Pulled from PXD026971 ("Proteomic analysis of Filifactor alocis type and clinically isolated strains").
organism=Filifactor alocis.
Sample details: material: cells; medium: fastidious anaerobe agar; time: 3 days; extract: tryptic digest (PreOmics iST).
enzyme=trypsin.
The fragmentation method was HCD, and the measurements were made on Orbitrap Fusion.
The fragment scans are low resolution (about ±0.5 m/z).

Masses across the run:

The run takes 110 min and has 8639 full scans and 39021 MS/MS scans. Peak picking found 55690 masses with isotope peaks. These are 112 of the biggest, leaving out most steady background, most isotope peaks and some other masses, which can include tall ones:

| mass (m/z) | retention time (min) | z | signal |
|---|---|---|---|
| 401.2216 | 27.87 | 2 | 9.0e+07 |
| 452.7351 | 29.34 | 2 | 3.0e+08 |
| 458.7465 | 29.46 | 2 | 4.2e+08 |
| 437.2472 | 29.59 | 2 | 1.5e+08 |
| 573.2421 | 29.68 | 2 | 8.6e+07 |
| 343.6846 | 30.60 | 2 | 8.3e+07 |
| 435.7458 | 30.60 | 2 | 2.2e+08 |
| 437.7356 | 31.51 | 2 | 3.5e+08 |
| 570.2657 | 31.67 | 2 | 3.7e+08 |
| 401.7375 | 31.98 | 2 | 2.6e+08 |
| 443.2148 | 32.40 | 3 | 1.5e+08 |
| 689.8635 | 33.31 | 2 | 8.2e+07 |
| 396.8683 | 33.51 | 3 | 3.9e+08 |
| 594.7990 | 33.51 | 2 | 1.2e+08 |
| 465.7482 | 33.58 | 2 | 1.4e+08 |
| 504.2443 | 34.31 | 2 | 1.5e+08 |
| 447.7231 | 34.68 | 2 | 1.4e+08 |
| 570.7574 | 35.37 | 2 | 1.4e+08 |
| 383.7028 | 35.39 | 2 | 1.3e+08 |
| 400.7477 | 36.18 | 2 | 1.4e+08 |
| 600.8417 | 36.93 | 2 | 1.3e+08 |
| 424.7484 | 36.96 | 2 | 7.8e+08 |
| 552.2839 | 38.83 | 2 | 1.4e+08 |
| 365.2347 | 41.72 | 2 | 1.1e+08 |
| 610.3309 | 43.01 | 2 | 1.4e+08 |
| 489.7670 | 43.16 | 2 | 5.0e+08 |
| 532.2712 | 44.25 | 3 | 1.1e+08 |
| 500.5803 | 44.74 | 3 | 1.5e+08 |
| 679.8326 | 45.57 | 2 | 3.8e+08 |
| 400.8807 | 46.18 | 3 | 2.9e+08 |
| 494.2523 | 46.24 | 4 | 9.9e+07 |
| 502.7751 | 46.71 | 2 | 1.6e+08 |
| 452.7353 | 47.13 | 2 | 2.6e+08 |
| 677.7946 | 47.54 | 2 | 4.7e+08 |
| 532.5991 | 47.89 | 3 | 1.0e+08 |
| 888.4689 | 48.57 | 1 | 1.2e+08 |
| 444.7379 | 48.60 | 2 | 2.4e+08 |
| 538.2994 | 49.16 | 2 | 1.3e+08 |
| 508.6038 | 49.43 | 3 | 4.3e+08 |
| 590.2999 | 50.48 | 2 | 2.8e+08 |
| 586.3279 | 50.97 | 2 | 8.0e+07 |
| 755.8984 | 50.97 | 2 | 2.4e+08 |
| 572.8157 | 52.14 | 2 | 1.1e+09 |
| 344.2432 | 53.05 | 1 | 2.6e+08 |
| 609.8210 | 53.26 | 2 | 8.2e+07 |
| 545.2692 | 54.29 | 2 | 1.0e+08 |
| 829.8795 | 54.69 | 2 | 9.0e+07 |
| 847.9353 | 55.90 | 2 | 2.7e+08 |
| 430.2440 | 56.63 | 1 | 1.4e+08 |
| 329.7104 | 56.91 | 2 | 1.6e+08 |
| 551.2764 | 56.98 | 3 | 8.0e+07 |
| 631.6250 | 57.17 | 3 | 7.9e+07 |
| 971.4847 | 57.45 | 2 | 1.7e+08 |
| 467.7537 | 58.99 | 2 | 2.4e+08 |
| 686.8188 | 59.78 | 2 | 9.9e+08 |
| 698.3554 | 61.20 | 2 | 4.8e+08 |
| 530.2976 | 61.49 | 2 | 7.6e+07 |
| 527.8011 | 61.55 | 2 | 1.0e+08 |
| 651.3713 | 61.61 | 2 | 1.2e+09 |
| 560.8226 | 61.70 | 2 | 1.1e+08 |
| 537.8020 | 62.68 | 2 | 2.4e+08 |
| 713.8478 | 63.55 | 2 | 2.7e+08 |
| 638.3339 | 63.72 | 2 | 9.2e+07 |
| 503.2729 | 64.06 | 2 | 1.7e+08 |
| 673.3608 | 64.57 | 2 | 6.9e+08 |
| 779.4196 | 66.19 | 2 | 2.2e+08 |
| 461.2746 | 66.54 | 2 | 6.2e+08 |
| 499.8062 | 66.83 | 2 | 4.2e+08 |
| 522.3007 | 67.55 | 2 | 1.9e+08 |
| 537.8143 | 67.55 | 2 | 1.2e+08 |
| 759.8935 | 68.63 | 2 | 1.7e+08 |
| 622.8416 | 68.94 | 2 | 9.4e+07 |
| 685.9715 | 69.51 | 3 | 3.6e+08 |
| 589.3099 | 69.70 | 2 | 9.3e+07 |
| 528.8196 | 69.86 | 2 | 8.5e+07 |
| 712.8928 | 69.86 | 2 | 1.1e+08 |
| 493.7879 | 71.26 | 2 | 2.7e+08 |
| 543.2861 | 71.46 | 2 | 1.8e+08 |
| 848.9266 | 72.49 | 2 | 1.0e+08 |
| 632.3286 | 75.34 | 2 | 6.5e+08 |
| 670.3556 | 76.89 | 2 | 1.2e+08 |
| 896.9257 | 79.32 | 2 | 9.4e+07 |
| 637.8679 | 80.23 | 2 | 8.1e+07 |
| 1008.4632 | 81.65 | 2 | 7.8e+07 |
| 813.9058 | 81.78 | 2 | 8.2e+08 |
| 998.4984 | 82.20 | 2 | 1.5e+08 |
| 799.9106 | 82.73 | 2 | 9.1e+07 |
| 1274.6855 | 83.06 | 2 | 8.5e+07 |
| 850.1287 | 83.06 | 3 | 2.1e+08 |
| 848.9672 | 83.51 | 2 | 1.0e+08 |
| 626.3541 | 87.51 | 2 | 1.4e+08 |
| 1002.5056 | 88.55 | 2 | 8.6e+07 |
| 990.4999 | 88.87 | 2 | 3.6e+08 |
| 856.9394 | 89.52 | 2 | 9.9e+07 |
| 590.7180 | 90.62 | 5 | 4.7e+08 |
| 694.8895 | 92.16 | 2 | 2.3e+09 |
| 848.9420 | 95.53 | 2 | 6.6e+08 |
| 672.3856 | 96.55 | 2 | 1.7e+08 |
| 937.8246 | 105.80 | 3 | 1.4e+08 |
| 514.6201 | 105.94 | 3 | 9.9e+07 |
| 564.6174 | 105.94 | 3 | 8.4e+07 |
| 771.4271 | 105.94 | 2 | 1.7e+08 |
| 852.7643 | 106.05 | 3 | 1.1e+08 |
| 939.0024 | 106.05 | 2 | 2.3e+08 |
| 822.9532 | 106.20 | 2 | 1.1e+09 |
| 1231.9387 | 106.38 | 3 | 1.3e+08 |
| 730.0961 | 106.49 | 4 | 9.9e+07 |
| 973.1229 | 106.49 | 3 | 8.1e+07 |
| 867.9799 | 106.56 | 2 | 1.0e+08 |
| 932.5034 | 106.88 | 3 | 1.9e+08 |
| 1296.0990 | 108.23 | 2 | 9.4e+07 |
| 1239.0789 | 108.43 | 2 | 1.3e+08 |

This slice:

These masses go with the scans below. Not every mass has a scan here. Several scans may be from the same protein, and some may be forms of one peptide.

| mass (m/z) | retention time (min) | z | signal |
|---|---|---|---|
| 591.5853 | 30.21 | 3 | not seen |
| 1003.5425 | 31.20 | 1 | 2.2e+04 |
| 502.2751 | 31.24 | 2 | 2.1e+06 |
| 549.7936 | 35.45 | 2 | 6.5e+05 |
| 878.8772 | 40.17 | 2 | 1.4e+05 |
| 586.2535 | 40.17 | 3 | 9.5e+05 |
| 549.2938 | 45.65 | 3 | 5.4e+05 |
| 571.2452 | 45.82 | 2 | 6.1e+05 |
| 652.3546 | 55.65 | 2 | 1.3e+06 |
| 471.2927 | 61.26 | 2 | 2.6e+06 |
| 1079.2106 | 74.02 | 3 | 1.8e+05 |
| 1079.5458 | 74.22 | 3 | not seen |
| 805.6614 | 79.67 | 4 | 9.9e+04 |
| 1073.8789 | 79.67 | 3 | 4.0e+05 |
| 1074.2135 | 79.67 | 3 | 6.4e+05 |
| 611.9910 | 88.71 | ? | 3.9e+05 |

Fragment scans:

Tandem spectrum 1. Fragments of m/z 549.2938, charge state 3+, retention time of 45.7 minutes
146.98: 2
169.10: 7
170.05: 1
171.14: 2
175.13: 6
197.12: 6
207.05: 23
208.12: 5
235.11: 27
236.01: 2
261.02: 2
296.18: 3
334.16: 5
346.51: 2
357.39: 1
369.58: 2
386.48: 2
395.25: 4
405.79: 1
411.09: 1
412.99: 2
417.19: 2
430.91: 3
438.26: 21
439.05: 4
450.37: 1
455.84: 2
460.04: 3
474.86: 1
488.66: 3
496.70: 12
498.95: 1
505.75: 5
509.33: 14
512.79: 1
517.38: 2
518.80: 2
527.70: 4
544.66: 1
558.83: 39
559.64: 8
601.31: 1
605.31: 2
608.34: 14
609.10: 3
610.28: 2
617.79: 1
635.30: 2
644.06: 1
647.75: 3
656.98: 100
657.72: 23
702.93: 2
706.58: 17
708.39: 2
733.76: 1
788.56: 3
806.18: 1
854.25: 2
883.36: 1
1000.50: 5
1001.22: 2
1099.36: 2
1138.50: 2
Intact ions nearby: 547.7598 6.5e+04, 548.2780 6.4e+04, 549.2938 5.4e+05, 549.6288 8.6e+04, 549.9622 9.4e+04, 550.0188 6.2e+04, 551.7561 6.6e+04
Peak annotations:
175.13 y1
395.25 y7(2+)
460.04 y8(2+)
509.33 y9(2+)
558.83 y10(2+)
608.34 y11(2+)
656.98 y12(2+)
438.26 y12(3+)
706.58 y13(2+)
235.11 b2
334.16 b3
1000.50 y9-17
527.70 b10-18(2+)
207.05 a2
Best match: AYVPVVVEQSGRGER 0.99

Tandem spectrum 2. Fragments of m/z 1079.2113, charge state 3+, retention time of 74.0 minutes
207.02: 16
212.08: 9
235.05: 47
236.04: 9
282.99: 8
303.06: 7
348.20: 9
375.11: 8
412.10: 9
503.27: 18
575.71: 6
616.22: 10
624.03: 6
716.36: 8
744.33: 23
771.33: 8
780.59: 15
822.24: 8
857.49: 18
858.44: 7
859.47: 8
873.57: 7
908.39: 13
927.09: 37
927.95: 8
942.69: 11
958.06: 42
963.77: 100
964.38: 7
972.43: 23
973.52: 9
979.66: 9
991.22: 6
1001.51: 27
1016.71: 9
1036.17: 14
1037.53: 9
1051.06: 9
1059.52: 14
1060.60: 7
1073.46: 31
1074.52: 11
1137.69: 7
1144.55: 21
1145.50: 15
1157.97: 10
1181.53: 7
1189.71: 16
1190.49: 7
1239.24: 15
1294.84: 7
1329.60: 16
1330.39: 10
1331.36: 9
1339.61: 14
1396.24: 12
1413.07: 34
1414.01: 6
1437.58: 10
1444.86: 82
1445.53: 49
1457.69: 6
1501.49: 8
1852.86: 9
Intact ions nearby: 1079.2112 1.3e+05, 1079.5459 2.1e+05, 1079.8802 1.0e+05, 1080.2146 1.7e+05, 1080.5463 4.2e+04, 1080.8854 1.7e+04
Peak annotations:
375.11 y3
503.27 y4
616.22 y5
744.33 y6
857.49 y7
972.43 y8
1073.46 y9
1144.55 y10
1329.60 y12
1457.69 y13
822.24 y16(2+)
1852.86 y18
927.09 y18(2+)
991.22 y19(2+)
1059.52 y20(2+)
1189.71 y22(2+)
1239.24 y23(2+)
1339.61 y25(2+)
1396.24 y26(2+)
1444.86 y27(2+)
963.77 y27(3+)
1501.49 y28(2+)
1001.51 y28(3+)
235.05 b2
348.20 b3
1294.84 y24-18(2+)
1037.53 b20-18(2+)
207.02 a2
973.52 y8 iso1
1074.52 y9 iso1
1145.50 y10 iso1
Best match: YALPNAEVM(+15.99)IHQPLGGAQGQATDIQIQAER 0.99

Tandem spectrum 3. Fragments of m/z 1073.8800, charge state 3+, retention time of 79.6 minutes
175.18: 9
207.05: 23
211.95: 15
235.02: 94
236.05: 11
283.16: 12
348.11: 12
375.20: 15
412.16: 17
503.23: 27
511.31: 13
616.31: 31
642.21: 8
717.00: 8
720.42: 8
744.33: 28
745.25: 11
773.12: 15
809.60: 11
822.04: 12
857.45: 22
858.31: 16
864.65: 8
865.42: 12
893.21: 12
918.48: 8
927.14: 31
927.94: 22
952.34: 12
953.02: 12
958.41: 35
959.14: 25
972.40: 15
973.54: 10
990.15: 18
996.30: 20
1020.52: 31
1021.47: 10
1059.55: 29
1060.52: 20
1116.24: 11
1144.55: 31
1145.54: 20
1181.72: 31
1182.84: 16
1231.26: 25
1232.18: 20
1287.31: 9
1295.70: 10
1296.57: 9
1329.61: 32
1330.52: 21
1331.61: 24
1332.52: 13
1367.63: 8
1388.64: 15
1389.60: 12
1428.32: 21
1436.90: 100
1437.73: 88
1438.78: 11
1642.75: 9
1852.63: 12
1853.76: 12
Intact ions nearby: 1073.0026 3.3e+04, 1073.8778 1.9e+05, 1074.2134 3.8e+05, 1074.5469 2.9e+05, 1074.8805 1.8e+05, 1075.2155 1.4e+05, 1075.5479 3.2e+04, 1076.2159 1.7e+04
Against scan 2, the neutral mass is about 15.99 Da lighter. Shared peaks include scan 2's y5, y6, y7, y10, y12, y16(2+), y18(2+) and y20(2+). Shifted by that mass, divided by the ion's charge: scan 2's y22(2+) to 1181.72, y23(2+) to 1231.26, y25(2+) to 1331.61, y26(2+) to 1388.64, y27(2+) to 1436.90.
Peak annotations:
175.18 y1
375.20 y3
503.23 y4
616.31 y5
744.33 y6
857.45 y7
1144.55 y10
1329.61 y12
1642.75 y16
822.04 y16(2+)
927.14 y18(2+)
1059.55 y20(2+)
1116.24 y21(2+)
1181.72 y22(2+)
1231.26 y23(2+)
1295.70 y24(2+)
1331.61 y25(2+)
1388.64 y26(2+)
1436.90 y27(2+)
958.41 y27(3+)
235.02 b2
348.11 b3
1367.63 b12
207.05 a2
972.40 y8 or b9-17
745.25 y6 iso1
1145.54 y10 iso1
1330.52 y12 iso1
Best match: YALPNAEVMIHQPLGGAQGQATDIQIQAER 0.99

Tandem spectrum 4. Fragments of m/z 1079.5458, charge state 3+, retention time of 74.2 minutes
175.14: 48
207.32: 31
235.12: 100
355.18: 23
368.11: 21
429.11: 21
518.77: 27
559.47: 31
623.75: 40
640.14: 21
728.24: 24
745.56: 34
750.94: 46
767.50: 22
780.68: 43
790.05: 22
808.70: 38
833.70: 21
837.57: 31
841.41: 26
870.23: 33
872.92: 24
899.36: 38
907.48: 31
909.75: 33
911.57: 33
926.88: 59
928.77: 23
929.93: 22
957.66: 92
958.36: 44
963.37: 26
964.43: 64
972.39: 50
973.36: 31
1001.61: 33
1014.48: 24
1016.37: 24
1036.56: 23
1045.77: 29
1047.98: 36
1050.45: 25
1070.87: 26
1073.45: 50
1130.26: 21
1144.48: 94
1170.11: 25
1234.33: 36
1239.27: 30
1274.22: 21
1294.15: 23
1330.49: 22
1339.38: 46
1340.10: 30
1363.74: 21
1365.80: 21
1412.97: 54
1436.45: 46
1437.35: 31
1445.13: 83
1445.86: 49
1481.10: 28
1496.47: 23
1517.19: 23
Peak annotations:
175.14 y1
429.11 y7(2+)
972.39 y8
1073.45 y9
1144.48 y10
926.88 y18(2+)
1239.27 y23(2+)
1339.38 y25(2+)
1445.13 y27(2+)
963.37 y27(3+)
235.12 b2
1050.45 y20-18(2+)
841.41 b8-17
973.36 y8 iso1
Best match: YALPNAEVM(+15.99)IHQPLGGAQGQATDIQIQAER via the M+1 peak 0.90

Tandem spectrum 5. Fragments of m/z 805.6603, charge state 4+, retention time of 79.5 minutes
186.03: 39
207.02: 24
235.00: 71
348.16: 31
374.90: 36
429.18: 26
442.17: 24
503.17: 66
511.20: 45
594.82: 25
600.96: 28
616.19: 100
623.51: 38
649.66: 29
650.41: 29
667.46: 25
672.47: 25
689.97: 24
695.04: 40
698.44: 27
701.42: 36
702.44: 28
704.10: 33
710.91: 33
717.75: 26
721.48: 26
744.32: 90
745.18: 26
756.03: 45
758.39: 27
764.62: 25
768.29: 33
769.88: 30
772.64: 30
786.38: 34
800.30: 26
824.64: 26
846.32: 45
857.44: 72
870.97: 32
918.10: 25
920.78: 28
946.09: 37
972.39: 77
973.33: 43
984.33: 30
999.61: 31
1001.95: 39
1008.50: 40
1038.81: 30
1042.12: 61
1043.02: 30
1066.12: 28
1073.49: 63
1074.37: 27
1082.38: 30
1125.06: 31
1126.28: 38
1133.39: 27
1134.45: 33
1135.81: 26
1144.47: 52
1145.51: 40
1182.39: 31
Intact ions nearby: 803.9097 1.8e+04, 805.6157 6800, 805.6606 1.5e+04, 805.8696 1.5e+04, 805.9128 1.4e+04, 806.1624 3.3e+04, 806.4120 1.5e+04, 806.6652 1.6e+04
The same neutral mass as scan 3, at another charge and at about the same time. Shared peaks include that scan's b2, b3, y4, y5, y6, y7 and y10.
Peak annotations:
503.17 y4
616.19 y5
744.32 y6
857.44 y7
429.18 y7(2+)
972.39 y8
1073.49 y9
1144.47 y10
235.00 b2
348.16 b3
846.32 b16(2+)
946.09 b18(2+)
1038.81 b20(2+)
1125.06 b22(2+)
1182.39 b23(2+)
918.10 y18-18(2+)
207.02 a2
745.18 y6 iso1
973.33 y8 iso1
1074.37 y9 iso1
1145.51 y10 iso1
Best match: YALPNAEVMIHQPLGGAQGQATDIQIQAER 0.90

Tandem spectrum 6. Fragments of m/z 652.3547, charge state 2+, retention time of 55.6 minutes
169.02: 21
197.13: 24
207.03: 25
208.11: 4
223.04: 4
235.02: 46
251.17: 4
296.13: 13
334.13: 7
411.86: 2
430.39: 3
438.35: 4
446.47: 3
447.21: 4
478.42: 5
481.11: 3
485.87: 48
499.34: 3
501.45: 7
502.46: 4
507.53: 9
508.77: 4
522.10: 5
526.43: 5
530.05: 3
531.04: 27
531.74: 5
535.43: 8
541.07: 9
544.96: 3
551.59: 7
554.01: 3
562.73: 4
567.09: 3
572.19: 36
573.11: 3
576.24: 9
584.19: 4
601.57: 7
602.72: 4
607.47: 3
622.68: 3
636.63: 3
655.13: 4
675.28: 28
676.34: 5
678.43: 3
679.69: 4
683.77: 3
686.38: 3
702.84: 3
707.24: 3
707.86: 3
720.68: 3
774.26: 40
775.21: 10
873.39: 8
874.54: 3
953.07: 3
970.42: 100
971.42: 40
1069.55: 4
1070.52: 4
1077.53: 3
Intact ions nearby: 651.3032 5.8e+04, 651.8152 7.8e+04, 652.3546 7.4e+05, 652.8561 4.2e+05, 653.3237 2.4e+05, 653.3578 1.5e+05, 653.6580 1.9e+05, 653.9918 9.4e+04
Compared with scan 1, this peptide measures about 342.16 Da lighter. The peaks in common include that scan's b2 and b3. Shifted by that mass, divided by the ion's charge: that scan's y12(2+) to 485.87 (y9(2+) here), y13(2+) to 535.43 (y10(2+) here).
Peak annotations:
447.21 y4
576.24 y5
675.28 y6
774.26 y7
873.39 y8
970.42 y9
485.87 y9(2+)
1069.55 y10
535.43 y10(2+)
235.02 b2
334.13 b3
207.03 a2
676.34 y6 iso1
775.21 y7 iso1
874.54 y8 iso1
971.42 y9 iso1
Best match: AYVPVVVEQSGR 0.99

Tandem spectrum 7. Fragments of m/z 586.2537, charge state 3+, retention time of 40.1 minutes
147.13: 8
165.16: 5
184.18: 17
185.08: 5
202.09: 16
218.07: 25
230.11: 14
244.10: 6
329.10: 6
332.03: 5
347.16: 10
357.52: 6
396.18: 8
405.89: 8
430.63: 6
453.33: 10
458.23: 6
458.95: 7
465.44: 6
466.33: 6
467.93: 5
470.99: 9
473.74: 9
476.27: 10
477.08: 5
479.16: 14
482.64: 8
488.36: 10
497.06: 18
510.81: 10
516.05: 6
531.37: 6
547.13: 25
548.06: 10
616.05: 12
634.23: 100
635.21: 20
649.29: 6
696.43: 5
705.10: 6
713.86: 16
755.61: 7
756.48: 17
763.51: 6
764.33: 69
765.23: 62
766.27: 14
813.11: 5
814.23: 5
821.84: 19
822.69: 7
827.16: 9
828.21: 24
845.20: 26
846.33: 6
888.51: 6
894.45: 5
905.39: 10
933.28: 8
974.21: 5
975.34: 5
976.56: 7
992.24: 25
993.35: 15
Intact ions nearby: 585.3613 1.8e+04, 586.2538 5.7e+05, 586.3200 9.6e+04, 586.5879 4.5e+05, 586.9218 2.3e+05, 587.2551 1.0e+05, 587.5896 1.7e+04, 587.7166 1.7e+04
Peak annotations:
147.13 y1
218.07 y2
347.16 y3
476.27 y4
547.13 y5
634.23 y6
649.29 y11(2+)
713.86 y12(2+)
764.33 y13(2+)
821.84 y14(2+)
230.11 b2
616.05 b5
845.20 b7
992.24 b8
497.06 b8(2+)
329.10 y3-18
458.23 y4-18
827.16 b7-18
975.34 b8-17
202.09 a2
548.06 y5 iso1
635.21 y6 iso1
846.33 b7 iso1
993.35 b8 iso1
Best match: NDTERDNFMSAEEAK 0.99

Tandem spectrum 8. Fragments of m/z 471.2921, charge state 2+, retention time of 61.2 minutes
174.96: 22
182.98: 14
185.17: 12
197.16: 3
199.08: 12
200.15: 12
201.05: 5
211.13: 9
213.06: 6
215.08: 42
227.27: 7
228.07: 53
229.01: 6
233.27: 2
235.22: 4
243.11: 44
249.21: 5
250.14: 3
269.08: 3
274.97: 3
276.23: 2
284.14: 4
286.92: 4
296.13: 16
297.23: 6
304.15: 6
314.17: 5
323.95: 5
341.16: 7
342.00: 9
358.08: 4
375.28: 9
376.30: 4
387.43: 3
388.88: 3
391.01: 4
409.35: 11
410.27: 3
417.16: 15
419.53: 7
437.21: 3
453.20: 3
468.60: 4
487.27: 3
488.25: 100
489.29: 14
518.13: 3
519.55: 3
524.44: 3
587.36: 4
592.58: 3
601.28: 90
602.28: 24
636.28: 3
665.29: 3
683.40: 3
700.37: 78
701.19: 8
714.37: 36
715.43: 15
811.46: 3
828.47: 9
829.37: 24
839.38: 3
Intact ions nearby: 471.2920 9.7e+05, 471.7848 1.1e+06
Peak annotations:
174.96 y1
304.15 y2
375.28 y3
488.25 y4
601.28 y5
714.37 y6
828.47 y7
228.07 b2
341.16 b3
358.08 y3-17
811.46 y7-17
211.13 b2-17
437.21 b4-17
200.15 a2
489.29 y4 iso1
602.28 y5 iso1
715.43 y6 iso1
Best match: LNIILAER 0.99

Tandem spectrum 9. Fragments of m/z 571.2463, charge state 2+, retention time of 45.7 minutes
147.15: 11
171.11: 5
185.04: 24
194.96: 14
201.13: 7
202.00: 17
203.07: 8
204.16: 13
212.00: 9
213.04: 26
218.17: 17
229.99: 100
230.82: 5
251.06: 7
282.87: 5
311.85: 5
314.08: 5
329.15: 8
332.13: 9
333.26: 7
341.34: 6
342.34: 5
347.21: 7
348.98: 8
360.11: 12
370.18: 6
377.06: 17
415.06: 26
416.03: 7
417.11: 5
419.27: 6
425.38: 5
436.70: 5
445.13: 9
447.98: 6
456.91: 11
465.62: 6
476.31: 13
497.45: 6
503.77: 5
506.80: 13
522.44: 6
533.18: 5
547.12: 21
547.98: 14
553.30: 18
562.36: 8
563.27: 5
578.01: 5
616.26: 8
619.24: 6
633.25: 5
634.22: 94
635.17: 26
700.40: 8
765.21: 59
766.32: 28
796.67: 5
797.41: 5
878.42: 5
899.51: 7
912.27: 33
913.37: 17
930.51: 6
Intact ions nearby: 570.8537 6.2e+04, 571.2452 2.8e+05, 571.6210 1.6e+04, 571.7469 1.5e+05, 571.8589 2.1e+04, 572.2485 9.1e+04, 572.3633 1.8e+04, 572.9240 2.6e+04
Against scan 7, the neutral mass is about 615.26 Da lighter. The peaks in common include scan 7's y1, y2, y3, y4, y5 and y6. Moved by the same mass, divided by the ion's charge: that scan's b7 to 229.99 (b2 here), b8 to 377.06 (b3 here), y13(2+) to 456.91 (y8(2+) here).
Peak annotations:
147.15 y1
218.17 y2
347.21 y3
476.31 y4
547.12 y5
634.22 y6
765.21 y7
912.27 y8
456.91 y8(2+)
229.99 b2
377.06 b3
201.13 y2-17
329.15 y3-18
616.26 y6-18
212.00 b2-18
213.04 b2-17
360.11 b3-17
578.01 b5-17
202.00 a2
348.98 a3
635.17 y6 iso1
766.32 y7 iso1
913.37 y8 iso1
Best match: DNFMSAEEAK 0.99

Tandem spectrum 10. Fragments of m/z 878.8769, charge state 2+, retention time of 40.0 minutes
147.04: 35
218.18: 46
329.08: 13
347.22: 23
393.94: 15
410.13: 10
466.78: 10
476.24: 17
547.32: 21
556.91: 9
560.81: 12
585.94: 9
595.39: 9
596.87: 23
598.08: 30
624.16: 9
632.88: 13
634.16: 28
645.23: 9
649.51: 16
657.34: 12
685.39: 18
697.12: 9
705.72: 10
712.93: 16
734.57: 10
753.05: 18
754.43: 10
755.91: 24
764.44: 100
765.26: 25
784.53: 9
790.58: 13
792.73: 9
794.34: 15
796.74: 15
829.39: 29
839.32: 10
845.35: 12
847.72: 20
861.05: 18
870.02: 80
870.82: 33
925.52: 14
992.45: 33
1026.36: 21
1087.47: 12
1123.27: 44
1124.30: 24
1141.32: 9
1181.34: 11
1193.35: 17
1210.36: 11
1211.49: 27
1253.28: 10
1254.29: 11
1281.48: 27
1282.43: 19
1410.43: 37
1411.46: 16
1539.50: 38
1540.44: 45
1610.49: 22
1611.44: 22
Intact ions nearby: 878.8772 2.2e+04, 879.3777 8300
Same neutral mass as scan 7, in a different charge state and at about the same time. The peaks in common include that scan's y1, y2, y3, y4, y5, y6, y11(2+) and y13(2+).
Peak annotations:
147.04 y1
218.18 y2
347.22 y3
476.24 y4
547.32 y5
634.16 y6
1026.36 y9
1141.32 y10
649.51 y11(2+)
764.44 y13(2+)
845.35 b7
992.45 b8
1123.27 b9
1210.36 b10
1281.48 b11
1410.43 b12
1539.50 b13
1610.49 b14
329.08 y3-18
598.08 b5-18
1193.35 b10-17
870.02 p-18(2+)
1124.30 b9 iso1
1282.43 b11 iso1
1411.46 b12 iso1
1540.44 b13 iso1
1611.44 b14 iso1
Best match: NDTERDNFMSAEEAK 0.99

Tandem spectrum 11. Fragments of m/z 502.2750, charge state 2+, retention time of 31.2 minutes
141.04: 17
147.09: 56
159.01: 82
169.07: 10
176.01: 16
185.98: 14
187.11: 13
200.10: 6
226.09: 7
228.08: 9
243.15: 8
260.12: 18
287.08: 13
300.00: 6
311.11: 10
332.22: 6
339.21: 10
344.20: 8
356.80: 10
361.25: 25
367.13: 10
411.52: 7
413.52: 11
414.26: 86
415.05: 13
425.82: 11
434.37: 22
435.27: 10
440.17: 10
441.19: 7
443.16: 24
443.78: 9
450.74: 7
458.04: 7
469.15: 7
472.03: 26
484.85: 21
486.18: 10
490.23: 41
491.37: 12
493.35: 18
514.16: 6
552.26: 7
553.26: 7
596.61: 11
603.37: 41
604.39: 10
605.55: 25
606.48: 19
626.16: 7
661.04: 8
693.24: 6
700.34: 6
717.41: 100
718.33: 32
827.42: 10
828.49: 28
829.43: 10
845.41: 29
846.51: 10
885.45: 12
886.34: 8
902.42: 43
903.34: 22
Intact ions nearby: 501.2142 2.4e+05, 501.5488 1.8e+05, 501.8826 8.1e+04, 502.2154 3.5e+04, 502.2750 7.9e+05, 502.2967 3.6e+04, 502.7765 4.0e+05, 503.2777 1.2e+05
Peak annotations:
147.09 y1
260.12 y2
361.25 y3
490.23 y4
603.37 y5
717.41 y6
845.41 y7
902.42 y8
159.01 b2
287.08 b3
514.16 b5
243.15 y2-17
344.20 y3-17
700.34 y6-17
827.42 y7-18
414.26 y7-18(2+)
885.45 y8-17
141.04 b2-18
626.16 b6-17
486.18 a5
493.35 p-18(2+)
491.37 y4 iso1
604.39 y5 iso1
718.33 y6 iso1
846.51 y7 iso1
886.34 y8-17 iso1
903.34 y8 iso1
Best match: TGQNLETIK 0.99

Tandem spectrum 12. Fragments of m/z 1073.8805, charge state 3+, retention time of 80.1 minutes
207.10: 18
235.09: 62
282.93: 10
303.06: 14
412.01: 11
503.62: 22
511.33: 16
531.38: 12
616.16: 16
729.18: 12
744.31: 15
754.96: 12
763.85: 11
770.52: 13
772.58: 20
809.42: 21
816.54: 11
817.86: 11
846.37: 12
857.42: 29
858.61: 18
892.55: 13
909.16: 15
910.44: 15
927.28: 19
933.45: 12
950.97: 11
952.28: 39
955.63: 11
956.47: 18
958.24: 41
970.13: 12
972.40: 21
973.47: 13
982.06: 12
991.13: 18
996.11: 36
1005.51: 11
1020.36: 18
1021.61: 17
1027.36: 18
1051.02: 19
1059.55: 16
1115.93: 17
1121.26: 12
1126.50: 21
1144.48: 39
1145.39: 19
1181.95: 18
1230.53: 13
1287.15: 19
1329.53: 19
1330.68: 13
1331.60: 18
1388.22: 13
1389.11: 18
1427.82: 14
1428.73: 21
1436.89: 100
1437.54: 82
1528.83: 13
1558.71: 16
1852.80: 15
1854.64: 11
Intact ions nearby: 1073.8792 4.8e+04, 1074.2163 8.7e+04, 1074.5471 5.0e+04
Same precursor as scan 3. Shared peaks include that scan's y10, y12, y18(2+), y20(2+), y25(2+), y26(2+), y27(2+) and y27(3+).
Peak annotations:
616.16 y5
744.31 y6
857.42 y7
972.40 y8
1144.48 y10
1329.53 y12
1852.80 y18
927.28 y18(2+)
991.13 y19(2+)
1059.55 y20(2+)
1331.60 y25(2+)
1388.22 y26(2+)
1436.89 y27(2+)
958.24 y27(3+)
996.11 y28(3+)
235.09 b2
817.86 b15(2+)
846.37 b16(2+)
1126.50 y10-18
982.06 y19-18(2+)
1427.82 y27-18(2+)
952.28 y27-18(3+)
207.10 a2
1181.95 b23(2+) or y22(2+)
1528.83 y29(2+) or y14
858.61 y7 iso1
973.47 y8 iso1
1145.39 y10 iso1
1330.68 y12 iso1
Best match: YALPNAEVMIHQPLGGAQGQATDIQIQAER 0.99

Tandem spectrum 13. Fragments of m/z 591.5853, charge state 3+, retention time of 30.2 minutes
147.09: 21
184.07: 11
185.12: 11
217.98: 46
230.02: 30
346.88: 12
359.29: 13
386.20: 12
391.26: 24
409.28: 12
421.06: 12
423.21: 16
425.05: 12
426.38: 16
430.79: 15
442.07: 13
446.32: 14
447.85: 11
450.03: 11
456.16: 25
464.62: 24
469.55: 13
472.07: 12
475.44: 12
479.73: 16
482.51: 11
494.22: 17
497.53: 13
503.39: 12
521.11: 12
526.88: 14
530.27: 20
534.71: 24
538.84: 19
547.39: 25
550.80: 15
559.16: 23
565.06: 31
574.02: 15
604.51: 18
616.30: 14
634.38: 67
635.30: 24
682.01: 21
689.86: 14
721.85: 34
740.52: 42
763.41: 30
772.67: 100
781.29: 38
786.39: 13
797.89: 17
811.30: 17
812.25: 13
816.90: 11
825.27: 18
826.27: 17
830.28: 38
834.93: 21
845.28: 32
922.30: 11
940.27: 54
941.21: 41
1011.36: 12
Against scan 7, the neutral mass is about 15.99 Da heavier. Shared peaks include scan 7's b2, b7, y1, y2 and y6. Moved by the same mass, divided by the ion's charge: scan 7's y12(2+) to 721.85, y13(2+) to 772.67, y14(2+) to 830.28.
Peak annotations:
147.09 y1
217.98 y2
634.38 y6
781.29 y7
391.26 y7(2+)
464.62 y8(2+)
721.85 y12(2+)
772.67 y13(2+)
830.28 y14(2+)
230.02 b2
845.28 b7
423.21 b7(2+)
442.07 b4-18
616.30 b5 or y6-18
635.30 y6 iso1
Best match: NDTERDNFM(+15.99)SAEEAK 0.99

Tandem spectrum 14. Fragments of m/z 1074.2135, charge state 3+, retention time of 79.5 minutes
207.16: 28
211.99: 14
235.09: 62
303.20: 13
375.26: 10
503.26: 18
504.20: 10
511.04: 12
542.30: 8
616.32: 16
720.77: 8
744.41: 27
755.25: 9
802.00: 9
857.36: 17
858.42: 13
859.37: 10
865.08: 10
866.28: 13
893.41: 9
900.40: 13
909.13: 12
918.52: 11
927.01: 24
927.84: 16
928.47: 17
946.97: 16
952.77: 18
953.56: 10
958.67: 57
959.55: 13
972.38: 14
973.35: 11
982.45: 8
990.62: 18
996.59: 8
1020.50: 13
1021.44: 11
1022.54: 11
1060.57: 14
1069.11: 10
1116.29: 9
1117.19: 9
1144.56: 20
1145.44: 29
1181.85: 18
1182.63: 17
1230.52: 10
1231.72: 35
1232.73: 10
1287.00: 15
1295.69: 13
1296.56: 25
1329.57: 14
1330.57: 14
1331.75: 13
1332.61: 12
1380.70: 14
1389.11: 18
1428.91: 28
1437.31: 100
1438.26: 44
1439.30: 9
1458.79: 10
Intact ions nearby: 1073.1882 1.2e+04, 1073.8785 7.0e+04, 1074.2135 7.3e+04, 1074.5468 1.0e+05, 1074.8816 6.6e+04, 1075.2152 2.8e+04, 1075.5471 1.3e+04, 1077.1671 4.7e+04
Peak annotations:
375.26 y3
503.26 y4
616.32 y5
744.41 y6
857.36 y7
1144.56 y10
1329.57 y12
927.01 y18(2+)
1116.29 y21(2+)
1295.69 y24(2+)
235.09 b2
1458.79 b28(2+)
207.16 a2
972.38 y8 or b9-17
1181.85 y22(2+) or b23(2+)
Best match: YALPNAEVMIHQPLGGAQGQATDIQIQAER via the M+1 peak 0.55; alternatively YALPN(+0.98)AEVMIHQPLGGAQGQATDIQIQAER 0.15; alternatively YALPNAEVMIHQPLGGAQ(+0.98)GQATDIQIQAER 0.05; alternatively YALPNAEVMIHQPLGGAQGQ(+0.98)ATDIQIQAER 0.05

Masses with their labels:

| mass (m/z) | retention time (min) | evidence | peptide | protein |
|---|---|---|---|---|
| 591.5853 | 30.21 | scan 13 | NDTERDNFM(+15.99)SAEEAK | clpP |
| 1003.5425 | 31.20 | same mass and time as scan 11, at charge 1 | TGQNLETIK | clpP |
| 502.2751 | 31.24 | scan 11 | TGQNLETIK | clpP |
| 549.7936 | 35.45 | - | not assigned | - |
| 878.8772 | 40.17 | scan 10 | NDTERDNFMSAEEAK | clpP |
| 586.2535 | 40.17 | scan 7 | NDTERDNFMSAEEAK | clpP |
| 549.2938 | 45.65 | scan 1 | AYVPVVVEQSGRGER | clpP |
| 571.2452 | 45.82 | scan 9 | DNFMSAEEAK | clpP |
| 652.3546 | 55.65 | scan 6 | AYVPVVVEQSGR | clpP |
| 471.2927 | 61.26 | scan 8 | LNIILAER | clpP |
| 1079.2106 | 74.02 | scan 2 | YALPNAEVM(+15.99)IHQPLGGAQGQATDIQIQAER | clpP |
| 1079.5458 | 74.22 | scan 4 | YALPNAEVM(+15.99)IHQPLGGAQGQATDIQIQAER via the M+1 peak | clpP |
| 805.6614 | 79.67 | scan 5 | YALPNAEVMIHQPLGGAQGQATDIQIQAER | clpP |
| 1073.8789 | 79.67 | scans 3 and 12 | YALPNAEVMIHQPLGGAQGQATDIQIQAER | clpP |
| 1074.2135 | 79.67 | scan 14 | YALPNAEVMIHQPLGGAQGQATDIQIQAER via the M+1 peak (modification uncertain) | clpP |
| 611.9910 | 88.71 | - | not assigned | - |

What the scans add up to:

- Scans 1, 2, 3, 4, 5, 6, 7, 8, 9, 10, 11, 12, 13 and 14: 7 peptides of ATP-dependent Clp protease proteolytic subunit (clpP, D6GU57). These scans cover residues 4-18, 115-144 and 152-183 of its 196 residues.